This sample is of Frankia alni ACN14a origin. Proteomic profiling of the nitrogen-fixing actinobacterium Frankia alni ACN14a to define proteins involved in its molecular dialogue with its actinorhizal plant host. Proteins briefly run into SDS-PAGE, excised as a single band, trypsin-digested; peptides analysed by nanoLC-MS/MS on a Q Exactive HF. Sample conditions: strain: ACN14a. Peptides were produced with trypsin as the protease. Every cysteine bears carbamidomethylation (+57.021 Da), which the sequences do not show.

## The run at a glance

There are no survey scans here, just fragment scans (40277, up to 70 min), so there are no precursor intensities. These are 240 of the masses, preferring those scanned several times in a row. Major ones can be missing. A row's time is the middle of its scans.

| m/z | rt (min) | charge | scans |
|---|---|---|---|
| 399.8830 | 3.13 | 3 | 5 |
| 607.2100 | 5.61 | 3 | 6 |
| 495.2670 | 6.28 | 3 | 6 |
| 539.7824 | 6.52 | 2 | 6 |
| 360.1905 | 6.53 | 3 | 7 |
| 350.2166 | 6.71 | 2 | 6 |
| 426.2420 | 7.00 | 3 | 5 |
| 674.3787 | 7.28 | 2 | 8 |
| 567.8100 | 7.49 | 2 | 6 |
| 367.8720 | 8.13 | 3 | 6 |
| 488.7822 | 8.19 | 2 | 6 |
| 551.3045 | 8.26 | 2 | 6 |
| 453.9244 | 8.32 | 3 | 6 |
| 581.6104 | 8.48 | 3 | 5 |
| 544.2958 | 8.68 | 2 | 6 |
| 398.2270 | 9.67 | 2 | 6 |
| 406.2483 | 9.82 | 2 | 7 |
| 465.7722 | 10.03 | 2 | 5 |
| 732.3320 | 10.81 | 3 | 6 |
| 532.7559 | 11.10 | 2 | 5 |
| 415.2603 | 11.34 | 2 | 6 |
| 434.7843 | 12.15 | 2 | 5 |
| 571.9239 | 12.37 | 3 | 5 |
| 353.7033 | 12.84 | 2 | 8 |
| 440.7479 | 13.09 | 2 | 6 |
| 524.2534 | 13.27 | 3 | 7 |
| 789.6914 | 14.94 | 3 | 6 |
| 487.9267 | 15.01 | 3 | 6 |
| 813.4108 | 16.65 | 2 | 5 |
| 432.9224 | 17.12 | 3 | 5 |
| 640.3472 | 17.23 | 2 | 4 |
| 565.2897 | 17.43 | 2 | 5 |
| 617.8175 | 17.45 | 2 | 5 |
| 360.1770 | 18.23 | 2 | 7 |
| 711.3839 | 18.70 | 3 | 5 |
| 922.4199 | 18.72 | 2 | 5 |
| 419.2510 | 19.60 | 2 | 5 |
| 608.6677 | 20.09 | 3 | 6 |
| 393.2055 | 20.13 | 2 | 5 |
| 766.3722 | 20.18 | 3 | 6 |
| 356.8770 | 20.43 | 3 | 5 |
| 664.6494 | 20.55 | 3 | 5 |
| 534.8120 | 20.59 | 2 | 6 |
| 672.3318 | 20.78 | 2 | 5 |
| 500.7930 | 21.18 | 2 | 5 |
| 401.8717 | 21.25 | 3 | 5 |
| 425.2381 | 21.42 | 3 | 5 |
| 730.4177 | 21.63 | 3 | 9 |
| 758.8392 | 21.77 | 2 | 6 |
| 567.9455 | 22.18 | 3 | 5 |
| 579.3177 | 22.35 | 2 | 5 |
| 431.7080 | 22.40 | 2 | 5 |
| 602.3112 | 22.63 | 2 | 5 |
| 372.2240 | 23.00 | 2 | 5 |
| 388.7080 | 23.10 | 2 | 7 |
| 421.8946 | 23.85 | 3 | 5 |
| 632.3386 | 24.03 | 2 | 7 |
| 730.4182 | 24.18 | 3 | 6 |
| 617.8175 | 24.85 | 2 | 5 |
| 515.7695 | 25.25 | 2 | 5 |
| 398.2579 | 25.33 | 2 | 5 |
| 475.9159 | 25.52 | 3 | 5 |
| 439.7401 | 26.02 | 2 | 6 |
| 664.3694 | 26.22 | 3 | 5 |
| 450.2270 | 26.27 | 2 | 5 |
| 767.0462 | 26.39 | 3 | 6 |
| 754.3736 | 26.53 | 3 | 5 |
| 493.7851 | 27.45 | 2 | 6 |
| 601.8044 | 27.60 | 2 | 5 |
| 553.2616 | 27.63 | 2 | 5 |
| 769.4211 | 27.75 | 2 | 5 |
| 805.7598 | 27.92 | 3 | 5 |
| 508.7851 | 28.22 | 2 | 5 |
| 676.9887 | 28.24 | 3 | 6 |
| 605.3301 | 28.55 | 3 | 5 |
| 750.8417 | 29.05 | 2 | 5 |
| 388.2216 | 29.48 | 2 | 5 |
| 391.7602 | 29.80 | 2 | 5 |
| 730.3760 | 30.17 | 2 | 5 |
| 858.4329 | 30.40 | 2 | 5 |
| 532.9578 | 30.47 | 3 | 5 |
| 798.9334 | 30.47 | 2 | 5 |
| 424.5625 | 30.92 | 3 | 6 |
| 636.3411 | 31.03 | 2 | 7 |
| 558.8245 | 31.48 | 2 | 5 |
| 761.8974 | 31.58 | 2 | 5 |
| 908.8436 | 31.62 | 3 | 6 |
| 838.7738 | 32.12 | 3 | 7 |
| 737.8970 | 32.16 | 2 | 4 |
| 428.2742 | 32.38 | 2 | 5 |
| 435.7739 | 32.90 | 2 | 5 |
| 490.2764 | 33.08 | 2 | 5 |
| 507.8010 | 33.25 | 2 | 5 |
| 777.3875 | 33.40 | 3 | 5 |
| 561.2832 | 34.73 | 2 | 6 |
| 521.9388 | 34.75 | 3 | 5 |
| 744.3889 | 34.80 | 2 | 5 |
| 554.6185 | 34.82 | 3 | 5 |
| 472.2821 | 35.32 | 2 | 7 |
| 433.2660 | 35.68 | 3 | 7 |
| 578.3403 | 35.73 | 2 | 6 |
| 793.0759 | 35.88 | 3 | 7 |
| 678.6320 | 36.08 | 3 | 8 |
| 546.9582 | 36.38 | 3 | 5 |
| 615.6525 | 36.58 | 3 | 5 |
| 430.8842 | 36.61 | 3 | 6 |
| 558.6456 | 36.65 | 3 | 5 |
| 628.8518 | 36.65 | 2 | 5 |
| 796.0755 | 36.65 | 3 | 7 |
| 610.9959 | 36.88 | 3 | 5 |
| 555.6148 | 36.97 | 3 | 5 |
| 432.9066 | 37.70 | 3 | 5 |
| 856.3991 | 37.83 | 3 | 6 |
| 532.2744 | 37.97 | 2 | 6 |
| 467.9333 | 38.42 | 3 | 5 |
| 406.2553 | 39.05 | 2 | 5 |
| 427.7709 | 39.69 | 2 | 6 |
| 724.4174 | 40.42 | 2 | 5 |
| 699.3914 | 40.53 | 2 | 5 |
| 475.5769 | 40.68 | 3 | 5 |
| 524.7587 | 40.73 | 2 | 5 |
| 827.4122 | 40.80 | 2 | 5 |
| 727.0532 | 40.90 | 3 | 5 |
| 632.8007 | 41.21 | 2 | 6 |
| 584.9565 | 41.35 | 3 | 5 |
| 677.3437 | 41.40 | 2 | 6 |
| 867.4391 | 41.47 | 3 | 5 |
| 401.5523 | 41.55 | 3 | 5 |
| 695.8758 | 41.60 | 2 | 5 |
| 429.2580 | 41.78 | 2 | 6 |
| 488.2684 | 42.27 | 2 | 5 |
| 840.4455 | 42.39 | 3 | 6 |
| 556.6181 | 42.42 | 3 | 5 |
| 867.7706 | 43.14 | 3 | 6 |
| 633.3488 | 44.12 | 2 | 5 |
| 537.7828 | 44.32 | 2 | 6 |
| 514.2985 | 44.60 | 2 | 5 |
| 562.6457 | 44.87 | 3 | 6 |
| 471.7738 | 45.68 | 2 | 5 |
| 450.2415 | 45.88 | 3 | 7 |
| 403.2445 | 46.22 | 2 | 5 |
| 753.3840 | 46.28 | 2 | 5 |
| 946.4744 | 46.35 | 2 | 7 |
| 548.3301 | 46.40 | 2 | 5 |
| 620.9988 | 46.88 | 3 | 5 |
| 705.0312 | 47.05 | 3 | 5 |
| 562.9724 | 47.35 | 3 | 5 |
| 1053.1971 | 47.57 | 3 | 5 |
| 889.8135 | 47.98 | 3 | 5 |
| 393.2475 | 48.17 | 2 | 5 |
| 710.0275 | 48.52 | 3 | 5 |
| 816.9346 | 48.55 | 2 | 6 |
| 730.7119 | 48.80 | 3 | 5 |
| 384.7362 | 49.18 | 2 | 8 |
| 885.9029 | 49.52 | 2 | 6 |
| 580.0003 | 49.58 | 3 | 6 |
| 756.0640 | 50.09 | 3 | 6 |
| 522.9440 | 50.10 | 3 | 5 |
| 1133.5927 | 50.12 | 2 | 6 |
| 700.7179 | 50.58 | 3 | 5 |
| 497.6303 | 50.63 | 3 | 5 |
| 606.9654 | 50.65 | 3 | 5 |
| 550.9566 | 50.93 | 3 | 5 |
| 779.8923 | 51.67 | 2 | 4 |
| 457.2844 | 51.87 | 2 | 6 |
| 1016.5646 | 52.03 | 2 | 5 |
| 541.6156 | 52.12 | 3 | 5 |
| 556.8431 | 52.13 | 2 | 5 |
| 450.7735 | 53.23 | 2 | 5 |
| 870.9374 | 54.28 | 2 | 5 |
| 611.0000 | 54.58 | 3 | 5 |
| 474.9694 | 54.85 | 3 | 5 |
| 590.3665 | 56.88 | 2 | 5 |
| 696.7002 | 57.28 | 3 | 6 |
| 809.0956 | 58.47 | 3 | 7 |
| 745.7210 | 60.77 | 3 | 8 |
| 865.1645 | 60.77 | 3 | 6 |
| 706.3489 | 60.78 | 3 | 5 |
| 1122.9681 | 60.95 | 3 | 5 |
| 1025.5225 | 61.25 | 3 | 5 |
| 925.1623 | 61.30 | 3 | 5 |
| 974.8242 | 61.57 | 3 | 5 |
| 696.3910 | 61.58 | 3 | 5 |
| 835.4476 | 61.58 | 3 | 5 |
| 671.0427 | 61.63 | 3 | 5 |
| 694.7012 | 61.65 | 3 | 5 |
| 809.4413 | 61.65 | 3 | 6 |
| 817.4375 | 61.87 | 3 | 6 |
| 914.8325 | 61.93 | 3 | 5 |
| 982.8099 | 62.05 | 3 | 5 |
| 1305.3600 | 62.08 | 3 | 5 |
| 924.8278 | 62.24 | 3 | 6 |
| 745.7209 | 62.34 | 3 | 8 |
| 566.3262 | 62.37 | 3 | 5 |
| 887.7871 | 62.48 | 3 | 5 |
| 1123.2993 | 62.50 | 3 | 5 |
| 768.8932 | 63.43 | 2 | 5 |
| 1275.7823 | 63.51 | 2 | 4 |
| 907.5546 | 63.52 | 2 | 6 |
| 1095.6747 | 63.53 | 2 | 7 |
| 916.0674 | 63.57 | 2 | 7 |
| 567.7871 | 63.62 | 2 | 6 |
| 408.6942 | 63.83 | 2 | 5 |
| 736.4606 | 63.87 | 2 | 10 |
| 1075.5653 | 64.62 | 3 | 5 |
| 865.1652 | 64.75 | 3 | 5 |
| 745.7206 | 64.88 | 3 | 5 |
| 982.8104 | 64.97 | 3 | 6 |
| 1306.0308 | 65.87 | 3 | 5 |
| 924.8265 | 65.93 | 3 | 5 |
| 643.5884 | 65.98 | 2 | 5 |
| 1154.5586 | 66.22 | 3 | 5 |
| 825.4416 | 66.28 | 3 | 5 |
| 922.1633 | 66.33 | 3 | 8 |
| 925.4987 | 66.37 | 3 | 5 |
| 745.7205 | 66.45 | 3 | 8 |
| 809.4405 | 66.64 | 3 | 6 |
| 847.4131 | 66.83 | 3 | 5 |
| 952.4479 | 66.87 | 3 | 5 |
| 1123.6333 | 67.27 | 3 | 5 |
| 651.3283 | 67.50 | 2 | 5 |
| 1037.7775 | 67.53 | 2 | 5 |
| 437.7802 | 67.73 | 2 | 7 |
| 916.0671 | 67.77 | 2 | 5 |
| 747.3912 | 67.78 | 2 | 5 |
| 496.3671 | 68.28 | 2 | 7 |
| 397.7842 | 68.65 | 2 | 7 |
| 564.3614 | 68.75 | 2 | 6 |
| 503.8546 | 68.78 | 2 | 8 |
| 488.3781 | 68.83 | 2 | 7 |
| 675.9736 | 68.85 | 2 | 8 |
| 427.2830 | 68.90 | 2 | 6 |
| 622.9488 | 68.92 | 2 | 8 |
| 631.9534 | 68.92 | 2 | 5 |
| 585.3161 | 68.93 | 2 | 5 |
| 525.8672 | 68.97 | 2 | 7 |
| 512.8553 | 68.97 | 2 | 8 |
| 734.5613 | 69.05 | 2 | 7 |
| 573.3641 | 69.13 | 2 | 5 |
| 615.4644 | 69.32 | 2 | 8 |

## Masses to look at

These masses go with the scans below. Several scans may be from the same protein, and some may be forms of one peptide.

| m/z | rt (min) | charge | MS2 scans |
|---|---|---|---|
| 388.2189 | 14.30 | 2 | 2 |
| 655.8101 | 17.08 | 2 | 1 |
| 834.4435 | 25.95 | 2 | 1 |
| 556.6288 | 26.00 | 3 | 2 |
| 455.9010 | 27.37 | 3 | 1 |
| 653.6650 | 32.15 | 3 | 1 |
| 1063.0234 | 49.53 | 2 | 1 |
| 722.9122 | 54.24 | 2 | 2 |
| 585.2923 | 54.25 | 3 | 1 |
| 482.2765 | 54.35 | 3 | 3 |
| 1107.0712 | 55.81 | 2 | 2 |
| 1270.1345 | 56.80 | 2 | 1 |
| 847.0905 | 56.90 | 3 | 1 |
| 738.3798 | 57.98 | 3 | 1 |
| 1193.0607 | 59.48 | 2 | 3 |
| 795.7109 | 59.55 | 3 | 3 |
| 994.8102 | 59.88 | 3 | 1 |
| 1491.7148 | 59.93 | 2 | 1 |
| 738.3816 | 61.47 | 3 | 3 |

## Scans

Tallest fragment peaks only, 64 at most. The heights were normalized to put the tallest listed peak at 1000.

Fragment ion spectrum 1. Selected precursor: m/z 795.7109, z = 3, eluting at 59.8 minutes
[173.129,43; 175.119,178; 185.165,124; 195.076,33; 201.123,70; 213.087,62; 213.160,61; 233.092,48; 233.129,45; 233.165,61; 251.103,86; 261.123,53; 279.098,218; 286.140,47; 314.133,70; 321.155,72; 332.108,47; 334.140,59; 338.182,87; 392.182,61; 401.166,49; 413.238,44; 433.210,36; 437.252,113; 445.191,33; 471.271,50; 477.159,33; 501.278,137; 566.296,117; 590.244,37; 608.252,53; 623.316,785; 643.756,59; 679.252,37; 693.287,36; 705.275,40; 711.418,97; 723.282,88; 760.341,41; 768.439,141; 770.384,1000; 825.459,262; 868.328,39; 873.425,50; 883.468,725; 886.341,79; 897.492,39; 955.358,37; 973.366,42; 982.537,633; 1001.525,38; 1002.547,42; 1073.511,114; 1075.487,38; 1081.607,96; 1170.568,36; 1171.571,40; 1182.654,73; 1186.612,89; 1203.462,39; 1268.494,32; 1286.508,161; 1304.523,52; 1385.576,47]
Proposed sequence: YDLSEDYSTETVVIFGEVYR 0.99
Protein: Tellurium resistance protein (FRAAL0606, Q0RT23)
Peak labels: 770.384 [y6], 623.316 [y5], 883.468 [y7], 982.537 [y8], 279.098 [b2], 175.119 [y1], 1286.508 [b11-H2O], 185.165 [internal VI-CO], 566.296 [y4], 437.252 [y3], 1081.607 [y9], 723.282 [b6], 338.182 [y2], 251.103 [a2], 886.341 [b7], 1182.654 [y10], 321.155 [y2-NH3], 201.123 [internal LS], 392.182 [b3], 213.160 [internal VI], 334.140 [internal FGE], 608.252 [b5], 1304.523 [b11], 286.140 [internal GEV], 1385.576 [b12-H2O], 332.108 [internal SED], 173.129 [internal LS-CO], 705.275 [b6-H2O], 1203.462 [b10], 590.244 [b5-H2O], 433.210 [internal FGEV], 445.191 [internal DLSE]

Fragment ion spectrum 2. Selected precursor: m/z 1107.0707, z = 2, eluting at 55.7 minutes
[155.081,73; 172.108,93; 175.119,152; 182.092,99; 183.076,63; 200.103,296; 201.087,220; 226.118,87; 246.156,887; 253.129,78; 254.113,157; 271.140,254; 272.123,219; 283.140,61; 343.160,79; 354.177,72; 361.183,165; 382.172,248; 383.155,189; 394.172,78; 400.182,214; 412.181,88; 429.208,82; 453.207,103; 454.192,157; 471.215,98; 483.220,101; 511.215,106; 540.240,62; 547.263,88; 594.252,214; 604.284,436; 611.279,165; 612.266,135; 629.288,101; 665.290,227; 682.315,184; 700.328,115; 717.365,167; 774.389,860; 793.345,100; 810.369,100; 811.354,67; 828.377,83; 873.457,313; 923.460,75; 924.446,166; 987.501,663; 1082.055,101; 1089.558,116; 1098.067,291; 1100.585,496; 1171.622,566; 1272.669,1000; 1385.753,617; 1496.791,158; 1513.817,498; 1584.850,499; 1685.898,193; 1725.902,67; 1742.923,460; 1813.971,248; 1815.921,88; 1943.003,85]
Proposed sequence: QAAEAGTAQLTALNVGLGWDAR 0.99
Protein: Tellurium resistance protein (FRAAL0606, Q0RT23)
Peak labels: 1272.669 [y12], 246.156 [y2], 774.389 [y7], 987.501 [y9], 1385.753 [y13], 1171.622 [y11], 1584.850 [y15], 1513.817 [y14], 1100.585 [y10], 1742.923 [y17], 604.284 [y5], 873.457 [y8], 200.103 [b2], 1098.067 [p-H2O^2], 271.140 [b3], 382.172 [b4-H2O], 1813.971 [y18], 201.087 [internal AE], 272.123 [internal AAE], 400.182 [b4], 1685.898 [y16], 383.155 [b4-NH3], 682.315 [b8-H2O], 717.365 [y6], 924.446 [b10-NH3], 611.279 [b7-H2O], 361.183 [y3], 254.113 [b3-NH3], 454.192 [b5-NH3], 175.119 [y1], 612.266 [b7-NH3], 700.328 [b8], 511.215 [b6-NH3], 453.207 [b5-H2O], 629.288 [b7], 810.369 [b9-H2O], 182.092 [b2-H2O], 471.215 [b5], 172.108 [a2], 547.263 [y4], 1943.003 [y19], 828.377 [b9], 343.160 [internal AAEA], 253.129 [b3-H2O], 923.460 [b10-H2O], 811.354 [b9-NH3], 1725.902 [y17-NH3], 183.076 [b2-NH3]

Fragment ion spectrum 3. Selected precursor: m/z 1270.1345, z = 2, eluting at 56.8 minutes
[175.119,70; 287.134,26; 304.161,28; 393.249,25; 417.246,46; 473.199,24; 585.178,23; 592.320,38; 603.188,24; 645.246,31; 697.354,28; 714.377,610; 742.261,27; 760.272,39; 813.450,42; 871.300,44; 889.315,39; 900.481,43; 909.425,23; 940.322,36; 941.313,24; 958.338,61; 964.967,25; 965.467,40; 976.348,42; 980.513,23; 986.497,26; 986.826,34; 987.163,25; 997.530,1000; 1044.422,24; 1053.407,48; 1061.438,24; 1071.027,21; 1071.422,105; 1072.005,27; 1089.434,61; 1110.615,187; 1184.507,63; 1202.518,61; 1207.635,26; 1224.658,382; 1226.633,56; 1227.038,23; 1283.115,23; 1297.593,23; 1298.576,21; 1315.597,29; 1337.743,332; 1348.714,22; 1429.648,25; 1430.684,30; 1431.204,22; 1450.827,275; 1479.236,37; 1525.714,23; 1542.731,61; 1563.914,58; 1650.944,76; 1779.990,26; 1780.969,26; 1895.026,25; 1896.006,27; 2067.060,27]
Proposed sequence: TGQGEGDDESIIINLPSVPAEIER 0.99
Protein: Tellurium resistance protein (FRAAL0606, Q0RT23)
Peak labels: 997.530 [y9], 714.377 [y6], 1224.658 [y11], 1337.743 [y12], 1450.827 [y13], 1110.615 [y10], 1071.422 [b11-H2O], 1650.944 [y15], 175.119 [y1], 1184.507 [b12-H2O], 1202.518 [b12], 1542.731 [b15], 1089.434 [b11], 958.338 [b10-H2O], 1563.914 [y14], 417.246 [y3], 871.300 [b9-H2O], 900.481 [y8], 813.450 [y7], 976.348 [b10], 889.315 [b9], 760.272 [b8], 645.246 [b7], 1315.597 [b13], 304.161 [y2], 697.354 [y6-NH3], 742.261 [b8-H2O], 2067.060 [y19], 1779.990 [y16], 1207.635 [y11-NH3], 287.134 [b3], 1895.026 [y17], 1429.648 [b14], 473.199 [b5], 1061.438 [a11], 1525.714 [b15-NH3], 980.513 [y9-NH3], 1297.593 [b13-H2O], 1298.576 [b13-NH3]

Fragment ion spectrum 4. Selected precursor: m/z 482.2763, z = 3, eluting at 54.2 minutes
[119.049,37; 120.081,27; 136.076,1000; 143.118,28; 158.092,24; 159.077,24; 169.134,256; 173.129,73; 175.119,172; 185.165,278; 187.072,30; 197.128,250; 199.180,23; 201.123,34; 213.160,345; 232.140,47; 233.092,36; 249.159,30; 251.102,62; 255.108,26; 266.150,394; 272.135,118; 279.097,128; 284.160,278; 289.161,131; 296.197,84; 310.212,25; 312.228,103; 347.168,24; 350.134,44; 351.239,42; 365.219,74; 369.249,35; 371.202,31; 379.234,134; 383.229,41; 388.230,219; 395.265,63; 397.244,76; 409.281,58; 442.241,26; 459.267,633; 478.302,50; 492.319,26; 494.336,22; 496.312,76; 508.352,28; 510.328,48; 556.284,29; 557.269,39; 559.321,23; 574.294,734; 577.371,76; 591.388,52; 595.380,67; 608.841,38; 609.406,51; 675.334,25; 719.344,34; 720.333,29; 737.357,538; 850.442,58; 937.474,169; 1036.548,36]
Proposed sequence: IVVPVSIYDAVNR 0.99
Protein: Tellurium resistance protein (FRAAL0606, Q0RT23)
Peak labels: 136.076 [immonium Y], 574.294 [y5], 459.267 [y4], 737.357 [y6], 266.150 [internal PVS-H2O], 213.160 [b2], 185.165 [a2], 284.160 [internal PVS], 169.134 [internal VP-CO], 197.128 [internal VP], 388.230 [y3], 175.119 [y1], 937.474 [y8], 289.161 [y2], 279.097 [internal YD], 272.135 [y2-NH3], 312.228 [b3], 296.197 [internal VVP], 577.371 [b6-H2O], 397.244 [internal PVSI], 173.129 [internal SI-CO], 595.380 [b6], 395.265 [internal VVPV], 251.102 [internal YD-CO], 850.442 [y7], 409.281 [b4], 350.134 [internal YDA], 383.229 [internal VPVS], 557.269 [y5-NH3], 1036.548 [y9], 201.123 [internal SI], 719.344 [y6-H2O], 371.202 [y3-NH3], 187.072 [internal DA], 556.284 [y5-H2O], 720.333 [y6-NH3], 508.352 [b5], 442.241 [y4-NH3], 675.334 [internal PVSIYD], 159.077 [internal DA-CO], 158.092 [y1-NH3]

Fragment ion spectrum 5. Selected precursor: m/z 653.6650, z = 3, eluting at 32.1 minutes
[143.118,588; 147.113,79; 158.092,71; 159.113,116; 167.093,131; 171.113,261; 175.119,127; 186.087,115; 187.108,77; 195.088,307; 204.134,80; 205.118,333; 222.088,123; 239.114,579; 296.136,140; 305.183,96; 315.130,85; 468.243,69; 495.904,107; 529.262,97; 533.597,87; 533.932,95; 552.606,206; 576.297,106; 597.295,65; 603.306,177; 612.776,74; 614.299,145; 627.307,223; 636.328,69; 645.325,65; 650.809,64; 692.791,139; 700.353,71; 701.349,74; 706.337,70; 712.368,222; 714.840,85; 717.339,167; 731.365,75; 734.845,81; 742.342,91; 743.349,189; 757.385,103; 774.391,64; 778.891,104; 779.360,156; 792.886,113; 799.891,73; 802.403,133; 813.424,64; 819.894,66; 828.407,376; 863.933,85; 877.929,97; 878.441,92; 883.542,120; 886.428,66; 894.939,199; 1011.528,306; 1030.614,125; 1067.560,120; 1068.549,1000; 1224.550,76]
Proposed sequence: AVGQGHNDLGGLARDHGVSV 0.90
Protein: Tellurium resistance protein (FRAAL0606, Q0RT23)
Peak labels: 143.118 [a2], 828.407 [b17^2], 205.118 [y2], 171.113 [b2], 894.939 [y18^2], 802.403 [y16^2], 1067.560 [y11], 877.929 [b18^2], 187.108 [y2-H2O], 731.365 [b15^2], 799.891 [b16^2], 886.428 [y18-NH3^2], 819.894 [b17-NH3^2]

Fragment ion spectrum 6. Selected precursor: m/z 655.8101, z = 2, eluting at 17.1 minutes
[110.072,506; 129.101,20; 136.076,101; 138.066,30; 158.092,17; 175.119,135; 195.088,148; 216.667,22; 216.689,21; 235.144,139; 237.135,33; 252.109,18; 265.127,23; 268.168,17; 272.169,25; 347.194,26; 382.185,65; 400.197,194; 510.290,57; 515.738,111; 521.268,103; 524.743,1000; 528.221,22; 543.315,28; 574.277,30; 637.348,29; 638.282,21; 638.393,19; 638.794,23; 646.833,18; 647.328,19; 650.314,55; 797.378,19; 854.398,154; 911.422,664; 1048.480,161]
Proposed sequence: YVHGGFEGTSTR 0.99
Protein: PKD domain-containing protein (FRAAL3354, Q0RKG0)
Peak labels: 524.743 [y10^2], 911.422 [y9], 110.072 [immonium H], 400.197 [b3], 1048.480 [y10], 854.398 [y8], 195.088 [internal HG], 235.144 [a2], 175.119 [y1], 515.738 [y10-H2O^2], 521.268 [y5], 136.076 [immonium Y], 382.185 [b3-H2O], 650.314 [y6], 237.135 [internal VH], 574.277 [y11^2], 797.378 [y7], 252.109 [internal HGG], 158.092 [y1-NH3]

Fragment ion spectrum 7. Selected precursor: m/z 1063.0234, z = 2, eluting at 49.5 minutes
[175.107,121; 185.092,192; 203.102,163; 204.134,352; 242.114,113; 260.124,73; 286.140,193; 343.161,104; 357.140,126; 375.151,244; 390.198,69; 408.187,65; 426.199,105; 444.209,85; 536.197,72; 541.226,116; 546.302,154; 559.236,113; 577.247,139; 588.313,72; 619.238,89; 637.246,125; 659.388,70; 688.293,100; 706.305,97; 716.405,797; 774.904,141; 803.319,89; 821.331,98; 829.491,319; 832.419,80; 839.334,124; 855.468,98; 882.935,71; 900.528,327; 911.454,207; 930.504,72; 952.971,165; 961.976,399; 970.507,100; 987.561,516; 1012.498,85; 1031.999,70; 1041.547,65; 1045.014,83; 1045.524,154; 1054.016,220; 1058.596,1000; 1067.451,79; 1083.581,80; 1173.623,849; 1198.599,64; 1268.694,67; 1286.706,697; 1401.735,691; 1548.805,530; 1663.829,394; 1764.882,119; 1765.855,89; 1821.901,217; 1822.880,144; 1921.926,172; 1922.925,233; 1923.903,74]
Proposed sequence: TTTGTDFDLDASAIGLRADGK 0.99
Protein: Tellurium resistance protein (FRAAL0606, Q0RT23)
Peak labels: 1058.596 [y11], 1173.623 [y12], 716.405 [y7], 1286.706 [y13], 1401.735 [y14], 1548.805 [y15], 987.561 [y10], 961.976 [y19^2], 1663.829 [y16], 204.134 [y2], 900.528 [y9], 829.491 [y8], 375.151 [internal TGTD], 1922.925 [b19 iso1], 1054.016 [p-H2O^2], 1821.901 [y18], 911.454 [y18^2], 286.140 [b3-H2O], 185.092 [b2-H2O], 1921.926 [b19], 952.971 [y19-H2O^2], 203.102 [b2], 546.302 [y5], 774.904 [y15^2], 577.247 [b6], 839.334 [b8], 175.107 [a2], 1764.882 [y17], 242.114 [internal TTG-H2O], 559.236 [b6-H2O], 343.161 [b4-H2O], 821.331 [b8-H2O], 706.305 [b7-H2O], 444.209 [b5-H2O], 1012.498 [y20^2], 832.419 [y16^2], 1067.451 [b10], 260.124 [internal TTG], 882.935 [y17^2], 659.388 [y6], 390.198 [y4], 1268.694 [y13-H2O]

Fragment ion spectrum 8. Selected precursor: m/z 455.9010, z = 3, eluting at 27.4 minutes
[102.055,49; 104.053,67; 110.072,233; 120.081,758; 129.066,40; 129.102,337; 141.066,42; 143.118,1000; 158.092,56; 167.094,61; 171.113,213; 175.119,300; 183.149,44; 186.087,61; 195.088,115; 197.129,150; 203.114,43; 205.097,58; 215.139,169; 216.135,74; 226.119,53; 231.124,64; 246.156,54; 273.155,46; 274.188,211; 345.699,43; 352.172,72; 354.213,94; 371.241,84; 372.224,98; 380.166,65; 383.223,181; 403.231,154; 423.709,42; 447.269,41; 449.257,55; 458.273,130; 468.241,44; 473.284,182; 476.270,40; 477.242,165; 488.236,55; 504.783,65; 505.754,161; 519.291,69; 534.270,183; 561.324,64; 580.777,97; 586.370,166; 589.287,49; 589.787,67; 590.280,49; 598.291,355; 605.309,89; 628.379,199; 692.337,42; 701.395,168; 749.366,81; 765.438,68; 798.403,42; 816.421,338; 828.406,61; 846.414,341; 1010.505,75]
Relative to scan 5, the neutral mass is about 593.29 Da lighter. The peaks in common include scan 5's b2. Moved by the same mass, divided by the ion's charge: that scan's y16^2 to 505.754 (y10^2 here), y18^2 to 598.291 (y12^2 here).
Proposed sequence: AVGQGHN(+0.98)DLGGLAR 0.99
Protein: Tellurium resistance protein (FRAAL0606, Q0RT23)
Peak labels: 143.118 [a2], 598.291 [y12^2], 816.421 [y8], 175.119 [y1], 110.072 [immonium H], 171.113 [b2], 473.284 [y5], 701.395 [y7], 586.370 [y6], 477.242 [y9^2], 505.754 [y10^2], 195.088 [internal GH], 1010.505 [y10], 589.787 [y12-NH3^2], 380.166 [internal GQGH], 167.094 [internal GH-CO], 186.087 [internal GQ], 158.092 [y1-NH3], 246.156 [y2], 589.287 [y12-H2O^2], 468.241 [y9-H2O^2]

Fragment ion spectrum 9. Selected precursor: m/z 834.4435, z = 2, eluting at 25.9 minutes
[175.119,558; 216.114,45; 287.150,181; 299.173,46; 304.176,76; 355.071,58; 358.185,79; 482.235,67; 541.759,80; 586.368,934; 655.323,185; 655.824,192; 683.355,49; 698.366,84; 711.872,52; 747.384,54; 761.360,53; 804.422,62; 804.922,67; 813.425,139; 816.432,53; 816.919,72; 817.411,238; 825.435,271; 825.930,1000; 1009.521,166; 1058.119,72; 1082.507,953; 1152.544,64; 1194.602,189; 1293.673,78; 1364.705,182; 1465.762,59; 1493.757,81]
Proposed sequence: FRAVGQGHNDLGGLAR 0.99
Protein: Tellurium resistance protein (FRAAL0606, Q0RT23)
Peak labels: 825.930 [p-NH3^2], 1082.507 [b10], 586.368 [y6], 175.119 [y1], 825.435 [p-H2O^2], 655.824 [b13^2 iso1], 1194.602 [y12], 655.323 [b13^2], 1364.705 [y14], 287.150 [b2-NH3], 1009.521 [y10], 698.366 [b7-H2O], 1493.757 [b15], 541.759 [b10^2], 358.185 [b3-NH3], 1293.673 [y13], 304.176 [b2], 1465.762 [a15], 747.384 [b15^2], 711.872 [b14^2], 299.173 [internal GGLA]

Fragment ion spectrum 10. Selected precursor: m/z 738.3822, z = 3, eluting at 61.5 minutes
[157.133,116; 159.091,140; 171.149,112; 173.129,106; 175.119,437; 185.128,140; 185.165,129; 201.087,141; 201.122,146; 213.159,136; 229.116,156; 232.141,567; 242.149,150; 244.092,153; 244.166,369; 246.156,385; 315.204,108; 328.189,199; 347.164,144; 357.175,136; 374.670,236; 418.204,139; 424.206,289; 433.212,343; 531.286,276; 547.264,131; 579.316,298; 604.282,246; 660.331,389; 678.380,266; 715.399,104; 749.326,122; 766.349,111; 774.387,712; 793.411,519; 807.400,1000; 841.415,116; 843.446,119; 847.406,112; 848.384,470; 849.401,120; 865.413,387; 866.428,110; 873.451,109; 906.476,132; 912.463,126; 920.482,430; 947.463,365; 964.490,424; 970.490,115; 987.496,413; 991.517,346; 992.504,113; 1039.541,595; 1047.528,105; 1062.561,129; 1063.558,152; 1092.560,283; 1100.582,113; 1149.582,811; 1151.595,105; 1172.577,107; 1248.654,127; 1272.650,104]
Same neutral mass as scan 2, in a different charge state, but 6 min later. Shared peaks include scan 2's y2, y4, y5, y7, y8, y9, y10 and y12.
Proposed sequence: QAAEAGTAQLTALNVGLGWDAR 0.90
Protein: Tellurium resistance protein (FRAAL0606, Q0RT23)
Peak labels: 774.387 [y7], 175.119 [y1], 987.496 [y9], 246.156 [y2], 604.282 [y5], 159.091 [immonium W], 547.264 [y4], 843.446 [y16^2], 1100.582 [y10], 873.451 [y8], 1272.650 [y12]
Apparently also in the isolation window: QEGNHTVVVVGGEIDVYTAPK (3+), giving 244.166 [y2], 315.204 [y3], 579.316 [y5], 678.380 [y6], 766.349 [b7], 793.411 [y7], 865.413 [b8], 1092.560 [y10], 1149.582 [y11]

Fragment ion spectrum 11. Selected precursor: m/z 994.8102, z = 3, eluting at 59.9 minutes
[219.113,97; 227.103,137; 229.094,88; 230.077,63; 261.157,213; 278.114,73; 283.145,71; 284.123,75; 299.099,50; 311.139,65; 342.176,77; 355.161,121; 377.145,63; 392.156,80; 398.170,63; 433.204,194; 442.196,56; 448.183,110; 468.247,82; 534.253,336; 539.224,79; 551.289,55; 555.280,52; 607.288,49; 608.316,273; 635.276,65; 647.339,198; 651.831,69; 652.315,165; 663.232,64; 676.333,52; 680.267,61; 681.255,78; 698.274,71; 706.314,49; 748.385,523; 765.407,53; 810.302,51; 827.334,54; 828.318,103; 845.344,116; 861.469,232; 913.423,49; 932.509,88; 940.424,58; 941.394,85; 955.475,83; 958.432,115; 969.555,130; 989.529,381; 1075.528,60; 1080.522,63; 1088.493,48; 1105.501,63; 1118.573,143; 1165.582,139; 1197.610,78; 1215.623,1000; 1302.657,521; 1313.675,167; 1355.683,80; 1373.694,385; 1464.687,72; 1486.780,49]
Proposed sequence: AFNDSYFIFYNNLASPEGAITLTGDNK 0.99
Protein: Tellurium resistance protein (FRAAL0606, Q0RT23)
Peak labels: 1215.623 [y12], 748.385 [y7], 1302.657 [y13], 1373.694 [y14], 989.529 [y10], 534.253 [y5], 608.316 [y12^2], 861.469 [y8], 261.157 [y2], 647.339 [y6], 433.204 [y4], 1118.573 [y11], 227.103 [internal PE], 355.161 [internal PEGA], 845.344 [b7], 958.432 [b8], 448.183 [b4], 828.318 [b7-NH3], 219.113 [b2], 932.509 [y9], 229.094 [internal NN], 468.247 [internal PEGAI], 392.156 [internal YNN], 1355.683 [y14-H2O], 539.224 [internal FYNN], 681.255 [b6-NH3], 1197.610 [y12-H2O], 342.176 [internal NNL], 284.123 [internal PEG], 278.114 [internal YN], 698.274 [b6], 283.145 [internal YF-CO], 651.831 [y13^2], 311.139 [internal YF], 398.170 [internal SYF], 230.077 [internal ND], 377.145 [internal FND], 1105.501 [b9], 680.267 [b6-H2O], 940.424 [b8-H2O], 827.334 [b7-H2O], 1486.780 [y15]

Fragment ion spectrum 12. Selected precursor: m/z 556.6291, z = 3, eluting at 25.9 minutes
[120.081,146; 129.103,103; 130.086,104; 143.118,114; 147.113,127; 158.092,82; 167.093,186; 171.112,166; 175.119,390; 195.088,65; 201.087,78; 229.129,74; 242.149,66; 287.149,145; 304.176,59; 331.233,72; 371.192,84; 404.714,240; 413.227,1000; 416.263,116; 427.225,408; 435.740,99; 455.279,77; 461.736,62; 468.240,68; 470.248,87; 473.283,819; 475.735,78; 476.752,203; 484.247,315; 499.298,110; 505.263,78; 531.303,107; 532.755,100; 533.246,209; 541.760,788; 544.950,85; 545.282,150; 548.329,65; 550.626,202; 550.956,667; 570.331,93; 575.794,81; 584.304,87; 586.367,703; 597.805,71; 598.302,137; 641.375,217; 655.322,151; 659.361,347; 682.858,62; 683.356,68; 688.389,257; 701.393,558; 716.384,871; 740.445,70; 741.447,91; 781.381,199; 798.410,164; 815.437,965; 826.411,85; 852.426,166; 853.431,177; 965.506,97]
Same neutral mass as scan 9, in a different charge state and at about the same time. The peaks in common include scan 9's b2, b10^2, b13^2, y1 and y6.
Proposed sequence: FRAVGQGHNDLGGLAR 0.99
Protein: Tellurium resistance protein (FRAAL0606, Q0RT23)
Peak labels: 815.437 [y8], 716.384 [b7], 473.283 [y5], 541.760 [b10^2], 586.367 [y6], 550.956 [p-NH3^3], 701.393 [y7], 427.225 [b8^2], 175.119 [y1], 659.361 [b6], 484.247 [b9^2], 688.389 [a7], 533.246 [b10-NH3^2], 476.752 [y9^2], 550.626 [p-H2O^3], 167.093 [internal GH-CO], 171.112 [internal AV], 798.410 [y8-NH3], 655.322 [b13^2], 120.081 [immonium F], 287.149 [b2-NH3], 598.302 [b11^2], 416.263 [y4], 143.118 [internal AV-CO], 531.303 [b5], 532.755 [b10-H2O^2], 158.092 [y1-NH3], 475.735 [b9-NH3^2], 505.263 [y10^2], 229.129 [y2-NH3], 597.805 [y12^2], 683.356 [y14^2 iso1], 468.240 [y9-NH3^2], 242.149 [internal GLA], 195.088 [internal GH], 682.858 [y14^2], 304.176 [b2]

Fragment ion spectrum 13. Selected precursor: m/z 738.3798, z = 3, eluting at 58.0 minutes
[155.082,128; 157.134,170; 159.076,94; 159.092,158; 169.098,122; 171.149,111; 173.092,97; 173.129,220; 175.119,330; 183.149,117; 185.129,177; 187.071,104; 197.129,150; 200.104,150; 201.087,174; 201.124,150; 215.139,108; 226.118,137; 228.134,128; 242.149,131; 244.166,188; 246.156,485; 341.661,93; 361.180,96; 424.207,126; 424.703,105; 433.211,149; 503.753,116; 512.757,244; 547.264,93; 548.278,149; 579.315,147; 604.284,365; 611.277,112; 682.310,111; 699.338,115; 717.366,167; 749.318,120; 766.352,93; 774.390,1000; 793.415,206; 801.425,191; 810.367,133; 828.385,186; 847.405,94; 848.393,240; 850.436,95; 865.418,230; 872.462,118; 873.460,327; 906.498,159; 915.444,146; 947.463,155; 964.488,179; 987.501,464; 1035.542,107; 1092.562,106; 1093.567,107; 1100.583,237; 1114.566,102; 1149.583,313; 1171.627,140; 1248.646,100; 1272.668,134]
Same precursor as scan 10, but 3 min earlier. Shared peaks include scan 10's y2, y4, y5, y7, y8, y9, y10 and y12.
Proposed sequence: QAAEAGTAQLTALNVGLGWDAR 0.99
Protein: Tellurium resistance protein (FRAAL0606, Q0RT23)
Peak labels: 774.390 [y7], 246.156 [y2], 987.501 [y9], 604.284 [y5], 175.119 [y1], 873.460 [y8], 1100.583 [y10], 828.385 [b9], 185.129 [internal AL], 201.087 [internal AE], 157.134 [internal AL-CO], 717.366 [y6], 159.092 [immonium W], 200.104 [b2], 197.129 [internal LT-H2O], 1171.627 [y11], 1272.668 [y12], 810.367 [b9-H2O], 242.149 [internal QL], 228.134 [internal LN], 155.082 [internal TA-H2O], 611.277 [b7-H2O], 682.310 [b8-H2O], 215.139 [internal LT], 187.071 [internal DA], 173.092 [internal TA], 361.180 [y3], 159.076 [internal GT], 547.264 [y4]
Apparently also in the isolation window: QEGNHTVVVVGGEIDVYTAPK (3+), giving 244.166 [y2], 579.315 [y5], 766.352 [b7], 865.418 [b8], 906.498 [y8], 964.488 [b9], 1035.542 [y9], 1092.562 [y10], 1149.583 [y11], 1248.646 [y12]

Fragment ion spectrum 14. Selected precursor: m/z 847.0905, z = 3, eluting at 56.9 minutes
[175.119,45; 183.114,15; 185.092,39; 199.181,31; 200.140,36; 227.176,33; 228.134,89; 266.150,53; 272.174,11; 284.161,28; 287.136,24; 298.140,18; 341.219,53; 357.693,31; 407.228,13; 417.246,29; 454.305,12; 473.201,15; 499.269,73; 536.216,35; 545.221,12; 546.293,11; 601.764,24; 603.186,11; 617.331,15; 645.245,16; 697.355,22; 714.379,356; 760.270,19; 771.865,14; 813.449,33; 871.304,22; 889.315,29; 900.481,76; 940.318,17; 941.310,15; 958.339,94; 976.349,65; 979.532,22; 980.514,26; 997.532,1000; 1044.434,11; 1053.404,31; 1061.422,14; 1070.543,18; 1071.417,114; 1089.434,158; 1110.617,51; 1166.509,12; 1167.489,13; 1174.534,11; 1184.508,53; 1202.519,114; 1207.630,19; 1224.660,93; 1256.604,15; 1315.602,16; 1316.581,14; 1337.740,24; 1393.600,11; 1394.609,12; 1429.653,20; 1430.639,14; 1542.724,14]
The same neutral mass as scan 3, in a different charge state and at about the same time. The peaks in common include that scan's y3, y6, y7, y8, y9, y10, y11 and y12.
Proposed sequence: TGQGEGDDESIIINLPSVPAEIER 0.99
Protein: Tellurium resistance protein (FRAAL0606, Q0RT23)
Peak labels: 997.532 [y9], 714.379 [y6], 1089.434 [b11], 1202.519 [b12], 1071.417 [b11-H2O], 958.339 [b10-H2O], 1224.660 [y11], 228.134 [internal IN], 900.481 [y8], 499.269 [y9^2], 976.349 [b10], 341.219 [internal IIN], 266.150 [internal PSV-H2O], 1184.508 [b12-H2O], 1110.617 [y10], 175.119 [y1], 185.092 [internal PS], 200.140 [internal IN-CO], 227.176 [internal II], 813.449 [y7], 199.181 [internal II-CO], 357.693 [y6^2], 889.315 [b9], 417.246 [y3], 284.161 [internal PSV], 980.514 [y9-NH3], 1337.740 [y12], 287.136 [b3], 697.355 [y6-NH3], 871.304 [b9-H2O], 1429.653 [b14], 1207.630 [y11-NH3], 760.270 [b8], 298.140 [internal PAE], 1315.602 [b13], 645.245 [b7], 617.331 [y5], 473.201 [b5], 1542.724 [b15], 407.228 [y7^2], 454.305 [internal IIIN], 546.293 [y4]

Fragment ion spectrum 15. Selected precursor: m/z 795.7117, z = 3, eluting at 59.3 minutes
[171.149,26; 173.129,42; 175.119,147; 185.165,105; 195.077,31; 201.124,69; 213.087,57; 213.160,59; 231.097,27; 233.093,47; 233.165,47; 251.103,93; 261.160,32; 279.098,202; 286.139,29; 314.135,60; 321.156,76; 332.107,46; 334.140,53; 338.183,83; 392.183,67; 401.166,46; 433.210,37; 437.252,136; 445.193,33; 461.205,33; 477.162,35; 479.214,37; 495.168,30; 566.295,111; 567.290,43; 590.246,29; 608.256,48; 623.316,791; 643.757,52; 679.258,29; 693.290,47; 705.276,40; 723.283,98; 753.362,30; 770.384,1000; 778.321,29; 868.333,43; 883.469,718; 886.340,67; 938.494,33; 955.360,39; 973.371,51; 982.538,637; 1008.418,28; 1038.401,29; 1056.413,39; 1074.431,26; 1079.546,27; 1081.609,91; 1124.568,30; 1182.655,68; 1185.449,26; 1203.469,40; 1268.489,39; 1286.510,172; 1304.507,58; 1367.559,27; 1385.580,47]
The same precursor as scan 1 and at about the same time. The peaks in common include that scan's y3, y4, y5, y6, y7, y8, y9 and y10.
Proposed sequence: YDLSEDYSTETVVIFGEVYR 0.99
Protein: Tellurium resistance protein (FRAAL0606, Q0RT23)
Peak labels: 770.384 [y6], 623.316 [y5], 883.469 [y7], 982.538 [y8], 279.098 [b2], 1286.510 [b11-H2O], 175.119 [y1], 437.252 [y3], 566.295 [y4], 185.165 [internal VI-CO], 723.283 [b6], 251.103 [a2], 1081.609 [y9], 338.183 [y2], 321.156 [y2-NH3], 201.124 [internal LS], 1182.655 [y10], 886.340 [b7], 392.183 [b3], 213.160 [internal VI], 213.087 [internal TE-H2O], 334.140 [internal FGE], 973.371 [b8], 608.256 [b5], 233.165 [internal IF-CO], 1385.580 [b12-H2O], 332.107 [internal SED], 868.333 [b7-H2O], 173.129 [internal LS-CO], 705.276 [b6-H2O], 1203.469 [b10], 1056.413 [b9-H2O], 433.210 [internal FGEV], 479.214 [b4], 445.193 [internal DLSE], 461.205 [b4-H2O], 261.160 [internal IF], 753.362 [y6-NH3], 590.246 [b5-H2O], 286.139 [internal GEV], 231.097 [internal TE], 1074.431 [b9]

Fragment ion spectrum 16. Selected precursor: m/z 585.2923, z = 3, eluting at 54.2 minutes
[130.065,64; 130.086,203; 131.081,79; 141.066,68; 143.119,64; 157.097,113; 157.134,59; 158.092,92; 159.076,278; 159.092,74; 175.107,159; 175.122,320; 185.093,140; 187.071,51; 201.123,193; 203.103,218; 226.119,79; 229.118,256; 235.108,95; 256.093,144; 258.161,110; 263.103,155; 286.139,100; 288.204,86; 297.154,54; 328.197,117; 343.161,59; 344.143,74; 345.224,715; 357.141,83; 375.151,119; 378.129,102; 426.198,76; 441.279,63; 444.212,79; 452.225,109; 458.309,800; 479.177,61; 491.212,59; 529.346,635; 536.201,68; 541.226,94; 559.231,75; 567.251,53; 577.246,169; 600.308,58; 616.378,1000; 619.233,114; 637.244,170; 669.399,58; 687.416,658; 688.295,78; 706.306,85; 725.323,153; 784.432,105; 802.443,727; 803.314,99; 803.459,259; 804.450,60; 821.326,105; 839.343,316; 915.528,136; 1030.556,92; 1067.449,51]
Against scan 7, the neutral mass is about 371.18 Da lighter. The peaks in common include scan 7's b2, b6, b8 and b10. Shifted by that mass: that scan's y5 to 175.122 (y1 here), y6 to 288.204 (y2 here), y7 to 345.224 (y3 here), y8 to 458.309 (y4 here), y9 to 529.346 (y5 here).
Proposed sequence: TTTGTDFDLDASAIGLR 0.99
Protein: Tellurium resistance protein (FRAAL0606, Q0RT23)
Peak labels: 616.378 [y6], 458.309 [y4], 802.443 [y8], 345.224 [y3], 687.416 [y7], 529.346 [y5], 175.122 [y1], 839.343 [b8], 159.076 [internal TG], 229.118 [internal DL], 203.103 [b2], 201.123 [internal DL-CO], 577.246 [b6], 175.107 [a2], 263.103 [internal DF], 185.093 [b2-H2O], 915.528 [y9], 375.151 [internal TGTD], 328.197 [y3-NH3], 784.432 [y8-H2O], 821.326 [b8-H2O], 378.129 [internal DFD], 286.139 [b3-H2O], 235.108 [internal DF-CO], 158.092 [y1-NH3], 1030.556 [y10], 288.204 [y2], 706.306 [b7-H2O], 444.212 [b5-H2O], 131.081 [internal TG-CO], 559.231 [b6-H2O], 344.143 [internal DLD], 141.066 [internal TG-H2O], 441.279 [y4-NH3], 479.177 [internal TDFD], 491.212 [internal DFDL], 343.161 [b4-H2O], 669.399 [y7-H2O], 187.071 [internal DA], 1067.449 [b10]

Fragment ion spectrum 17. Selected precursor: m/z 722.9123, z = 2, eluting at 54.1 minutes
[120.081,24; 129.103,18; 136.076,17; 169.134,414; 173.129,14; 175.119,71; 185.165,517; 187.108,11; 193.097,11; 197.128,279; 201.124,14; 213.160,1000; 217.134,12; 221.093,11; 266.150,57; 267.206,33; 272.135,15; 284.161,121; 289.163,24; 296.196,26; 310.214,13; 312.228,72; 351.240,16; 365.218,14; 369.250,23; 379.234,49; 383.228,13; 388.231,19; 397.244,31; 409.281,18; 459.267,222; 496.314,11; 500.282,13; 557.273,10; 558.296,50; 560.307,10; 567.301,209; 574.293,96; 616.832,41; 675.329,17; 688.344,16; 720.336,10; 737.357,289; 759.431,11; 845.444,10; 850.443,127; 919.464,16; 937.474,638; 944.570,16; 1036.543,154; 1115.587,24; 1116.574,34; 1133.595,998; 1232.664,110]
The same neutral mass as scan 4, at another charge and at about the same time. Recurring here: that scan's y2, y3, y4, y5, y6, y7, y8 and y9.
Proposed sequence: IVVPVSIYDAVNR 0.99
Protein: Tellurium resistance protein (FRAAL0606, Q0RT23)
Peak labels: 213.160 [b2], 1133.595 [y10], 937.474 [y8], 185.165 [a2], 169.134 [internal VP-CO], 737.357 [y6], 197.128 [internal VP], 459.267 [y4], 567.301 [y10^2], 1036.543 [y9], 850.443 [y7], 284.161 [internal PVS], 1232.664 [y11], 574.293 [y5], 312.228 [b3], 175.119 [y1], 266.150 [internal PVS-H2O], 558.296 [y10-H2O^2], 616.832 [y11^2], 1116.574 [y10-NH3], 397.244 [internal PVSI], 296.196 [internal VVP], 289.163 [y2], 1115.587 [y10-H2O], 388.231 [y3], 409.281 [b4], 136.076 [immonium Y], 919.464 [y8-H2O], 272.135 [y2-NH3], 201.124 [internal SI], 173.129 [internal SI-CO], 383.228 [internal VPVS], 187.108 [internal VS], 560.307 [internal PVSIY], 720.336 [y6-NH3], 557.273 [y5-NH3]

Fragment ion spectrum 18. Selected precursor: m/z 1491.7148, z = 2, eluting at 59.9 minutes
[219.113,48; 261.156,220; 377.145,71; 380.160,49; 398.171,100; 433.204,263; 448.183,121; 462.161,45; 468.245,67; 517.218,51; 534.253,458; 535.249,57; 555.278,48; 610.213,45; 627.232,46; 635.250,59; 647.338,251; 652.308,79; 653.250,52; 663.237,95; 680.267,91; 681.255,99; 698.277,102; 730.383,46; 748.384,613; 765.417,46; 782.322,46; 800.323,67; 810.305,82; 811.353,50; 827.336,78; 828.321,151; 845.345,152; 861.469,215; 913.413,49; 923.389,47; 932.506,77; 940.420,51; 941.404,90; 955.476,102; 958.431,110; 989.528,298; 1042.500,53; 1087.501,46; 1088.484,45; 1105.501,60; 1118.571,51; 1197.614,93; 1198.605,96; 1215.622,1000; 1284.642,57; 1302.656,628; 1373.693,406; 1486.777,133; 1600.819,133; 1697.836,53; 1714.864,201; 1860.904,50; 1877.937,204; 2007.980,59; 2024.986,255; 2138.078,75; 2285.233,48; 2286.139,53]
Same neutral mass as scan 11, in a different charge state and at about the same time. Shared peaks include scan 11's y8, y9, y10, y11, y12, y13, y14 and y15.
Proposed sequence: AFNDSYFIFYNNLASPEGAITLTGDNK 0.99
Protein: Tellurium resistance protein (FRAAL0606, Q0RT23)
Peak labels: 1215.622 [y12], 1302.656 [y13], 748.384 [y7], 534.253 [y5], 1373.693 [y14], 989.528 [y10], 433.204 [y4], 2024.986 [y19], 647.338 [y6], 261.156 [y2], 861.469 [y8], 1877.937 [y18], 1714.864 [y17], 845.345 [b7], 828.321 [b7-NH3], 1600.819 [y16], 1486.777 [y15], 448.183 [b4], 958.431 [b8], 698.277 [b6], 398.171 [internal SYF], 681.255 [b6-NH3], 1198.605 [y12-NH3], 1197.614 [y12-H2O], 680.267 [b6-H2O], 941.404 [b8-NH3], 827.336 [b7-H2O], 932.506 [y9], 2138.078 [y20], 377.145 [internal FND], 468.245 [internal PEGAI], 1105.501 [b9], 2007.980 [y19-NH3], 1284.642 [y13-H2O], 1697.836 [y17-NH3], 1118.571 [y11], 940.420 [b8-H2O], 1860.904 [y18-NH3], 380.160 [internal SYF-H2O], 219.113 [b2]

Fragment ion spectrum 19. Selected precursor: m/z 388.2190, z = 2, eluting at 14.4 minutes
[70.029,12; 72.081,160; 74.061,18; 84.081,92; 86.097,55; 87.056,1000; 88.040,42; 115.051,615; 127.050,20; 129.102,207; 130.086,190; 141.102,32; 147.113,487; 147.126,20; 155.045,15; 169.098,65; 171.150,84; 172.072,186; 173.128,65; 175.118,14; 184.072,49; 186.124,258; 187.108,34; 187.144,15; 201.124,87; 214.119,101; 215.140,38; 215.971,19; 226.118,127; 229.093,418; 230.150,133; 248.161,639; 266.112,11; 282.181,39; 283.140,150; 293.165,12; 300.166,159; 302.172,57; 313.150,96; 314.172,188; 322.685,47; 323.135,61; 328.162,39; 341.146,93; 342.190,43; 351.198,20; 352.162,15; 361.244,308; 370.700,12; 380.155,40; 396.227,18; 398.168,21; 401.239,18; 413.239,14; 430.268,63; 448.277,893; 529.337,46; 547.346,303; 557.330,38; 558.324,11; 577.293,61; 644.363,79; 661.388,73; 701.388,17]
Proposed sequence: GGNVSLTK 0.99
Protein: Tellurium resistance protein (FRAAL0606, Q0RT23)
Peak labels: 87.056 [a2], 448.277 [y4], 248.161 [y2], 115.051 [b2], 147.113 [y1], 229.093 [b3], 361.244 [y3], 547.346 [y5], 186.124 [internal NV-CO], 129.102 [y1-H2O], 130.086 [y1-NH3], 172.072 [internal GN], 72.081 [immonium V], 300.166 [a4], 230.150 [y2-H2O], 214.119 [internal NV], 84.081 [immonium K-NH3], 201.124 [internal SL], 644.363 [y6-NH3], 661.388 [y6], 169.098 [internal VS-H2O], 173.128 [internal SL-CO], 430.268 [y4-H2O], 302.172 [internal SLT], 86.097 [immonium L/I], 322.685 [y6-NH3^2], 529.337 [y5-H2O], 328.162 [b4], 215.140 [internal LT], 187.108 [internal VS], 398.168 [b5-NH3], 351.198 [y7-NH3^2], 74.061 [immonium T], 401.239 [internal VSLT], 701.388 [y7-NH3], 187.144 [internal LT-CO]

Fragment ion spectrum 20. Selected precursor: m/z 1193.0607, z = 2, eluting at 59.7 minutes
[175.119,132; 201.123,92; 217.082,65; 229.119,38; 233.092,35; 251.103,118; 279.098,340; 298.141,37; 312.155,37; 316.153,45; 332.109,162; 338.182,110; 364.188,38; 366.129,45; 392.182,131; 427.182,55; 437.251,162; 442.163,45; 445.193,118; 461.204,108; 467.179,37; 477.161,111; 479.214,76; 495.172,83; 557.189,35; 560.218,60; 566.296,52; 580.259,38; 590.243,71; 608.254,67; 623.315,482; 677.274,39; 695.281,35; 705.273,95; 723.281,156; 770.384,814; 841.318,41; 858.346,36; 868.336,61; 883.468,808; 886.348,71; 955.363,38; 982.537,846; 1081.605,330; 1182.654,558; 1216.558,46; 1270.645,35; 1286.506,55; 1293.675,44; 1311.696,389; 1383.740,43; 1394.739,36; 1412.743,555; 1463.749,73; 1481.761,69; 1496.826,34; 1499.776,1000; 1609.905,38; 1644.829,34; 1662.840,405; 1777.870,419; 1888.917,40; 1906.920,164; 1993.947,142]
Same neutral mass as scan 1, in a different charge state and at about the same time. Shared peaks include that scan's y3, y4, y5, y6, y7, y8, y9 and y10.
Proposed sequence: YDLSEDYSTETVVIFGEVYR 0.99
Protein: Tellurium resistance protein (FRAAL0606, Q0RT23)
Peak labels: 1499.776 [y13], 982.537 [y8], 770.384 [y6], 883.468 [y7], 1182.654 [y10], 1412.743 [y12], 623.315 [y5], 1777.870 [y15], 1662.840 [y14], 1311.696 [y11], 279.098 [b2], 1081.605 [y9], 1906.920 [y16], 332.109 [internal SED], 437.251 [y3], 723.281 [b6], 1993.947 [y17], 175.119 [y1], 392.182 [b3], 445.193 [internal DLSE], 251.103 [a2], 338.182 [y2], 461.204 [b4-H2O], 705.273 [b6-H2O], 201.123 [internal LS], 495.172 [internal SEDY], 479.214 [b4], 886.348 [b7], 590.243 [b5-H2O], 1481.761 [y13-H2O], 608.254 [b5], 217.082 [internal SE], 868.336 [b7-H2O], 1286.506 [b11-H2O], 566.296 [y4], 316.153 [internal DLS], 366.129 [internal DYS], 1293.675 [y11-H2O], 580.259 [a5], 955.363 [b8-H2O], 229.119 [internal DL], 364.188 [a3], 467.179 [internal DYST], 298.141 [internal DLS-H2O], 858.346 [a7], 1394.739 [y12-H2O], 1644.829 [y14-H2O]

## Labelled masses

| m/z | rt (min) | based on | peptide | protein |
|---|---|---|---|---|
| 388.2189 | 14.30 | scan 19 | GGNVSLTK | Tellurium resistance protein (Q0RT23) |
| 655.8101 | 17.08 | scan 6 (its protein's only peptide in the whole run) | YVHGGFEGTSTR | PKD domain-containing protein (Q0RKG0) (rests on one peptide) |
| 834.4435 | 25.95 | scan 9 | FRAVGQGHNDLGGLAR | Tellurium resistance protein (Q0RT23) |
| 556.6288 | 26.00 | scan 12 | FRAVGQGHNDLGGLAR | Tellurium resistance protein (Q0RT23) |
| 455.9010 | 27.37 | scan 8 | AVGQGHN(+0.98)DLGGLAR | Tellurium resistance protein (Q0RT23) |
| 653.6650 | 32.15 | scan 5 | AVGQGHNDLGGLARDHGVSV | Tellurium resistance protein (Q0RT23) |
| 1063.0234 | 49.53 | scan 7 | TTTGTDFDLDASAIGLRADGK | Tellurium resistance protein (Q0RT23) |
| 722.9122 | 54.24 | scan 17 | IVVPVSIYDAVNR | Tellurium resistance protein (Q0RT23) |
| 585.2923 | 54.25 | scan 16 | TTTGTDFDLDASAIGLR | Tellurium resistance protein (Q0RT23) |
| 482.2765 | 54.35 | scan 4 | IVVPVSIYDAVNR | Tellurium resistance protein (Q0RT23) |
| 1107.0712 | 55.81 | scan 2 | QAAEAGTAQLTALNVGLGWDAR | Tellurium resistance protein (Q0RT23) |
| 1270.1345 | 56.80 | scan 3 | TGQGEGDDESIIINLPSVPAEIER | Tellurium resistance protein (Q0RT23) |
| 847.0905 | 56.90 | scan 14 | TGQGEGDDESIIINLPSVPAEIER | Tellurium resistance protein (Q0RT23) |
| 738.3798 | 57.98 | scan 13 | QAAEAGTAQLTALNVGLGWDAR | Tellurium resistance protein (Q0RT23) |
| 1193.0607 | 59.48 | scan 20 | YDLSEDYSTETVVIFGEVYR | Tellurium resistance protein (Q0RT23) |
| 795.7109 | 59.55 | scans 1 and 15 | YDLSEDYSTETVVIFGEVYR | Tellurium resistance protein (Q0RT23) |
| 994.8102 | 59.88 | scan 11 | AFNDSYFIFYNNLASPEGAITLTGDNK | Tellurium resistance protein (Q0RT23) |
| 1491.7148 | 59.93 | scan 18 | AFNDSYFIFYNNLASPEGAITLTGDNK | Tellurium resistance protein (Q0RT23) |
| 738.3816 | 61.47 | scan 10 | QAAEAGTAQLTALNVGLGWDAR | Tellurium resistance protein (Q0RT23) |

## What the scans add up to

- Scans 1, 2, 3, 4, 5, 7, 8, 9, 10, 11, 12, 13, 14, 15, 16, 17, 18, 19 and 20: 11 peptides of Tellurium resistance protein (FRAAL0606, Q0RT23). These scans cover residues 8-122, 147-166 and 173-194 of its 194 residues.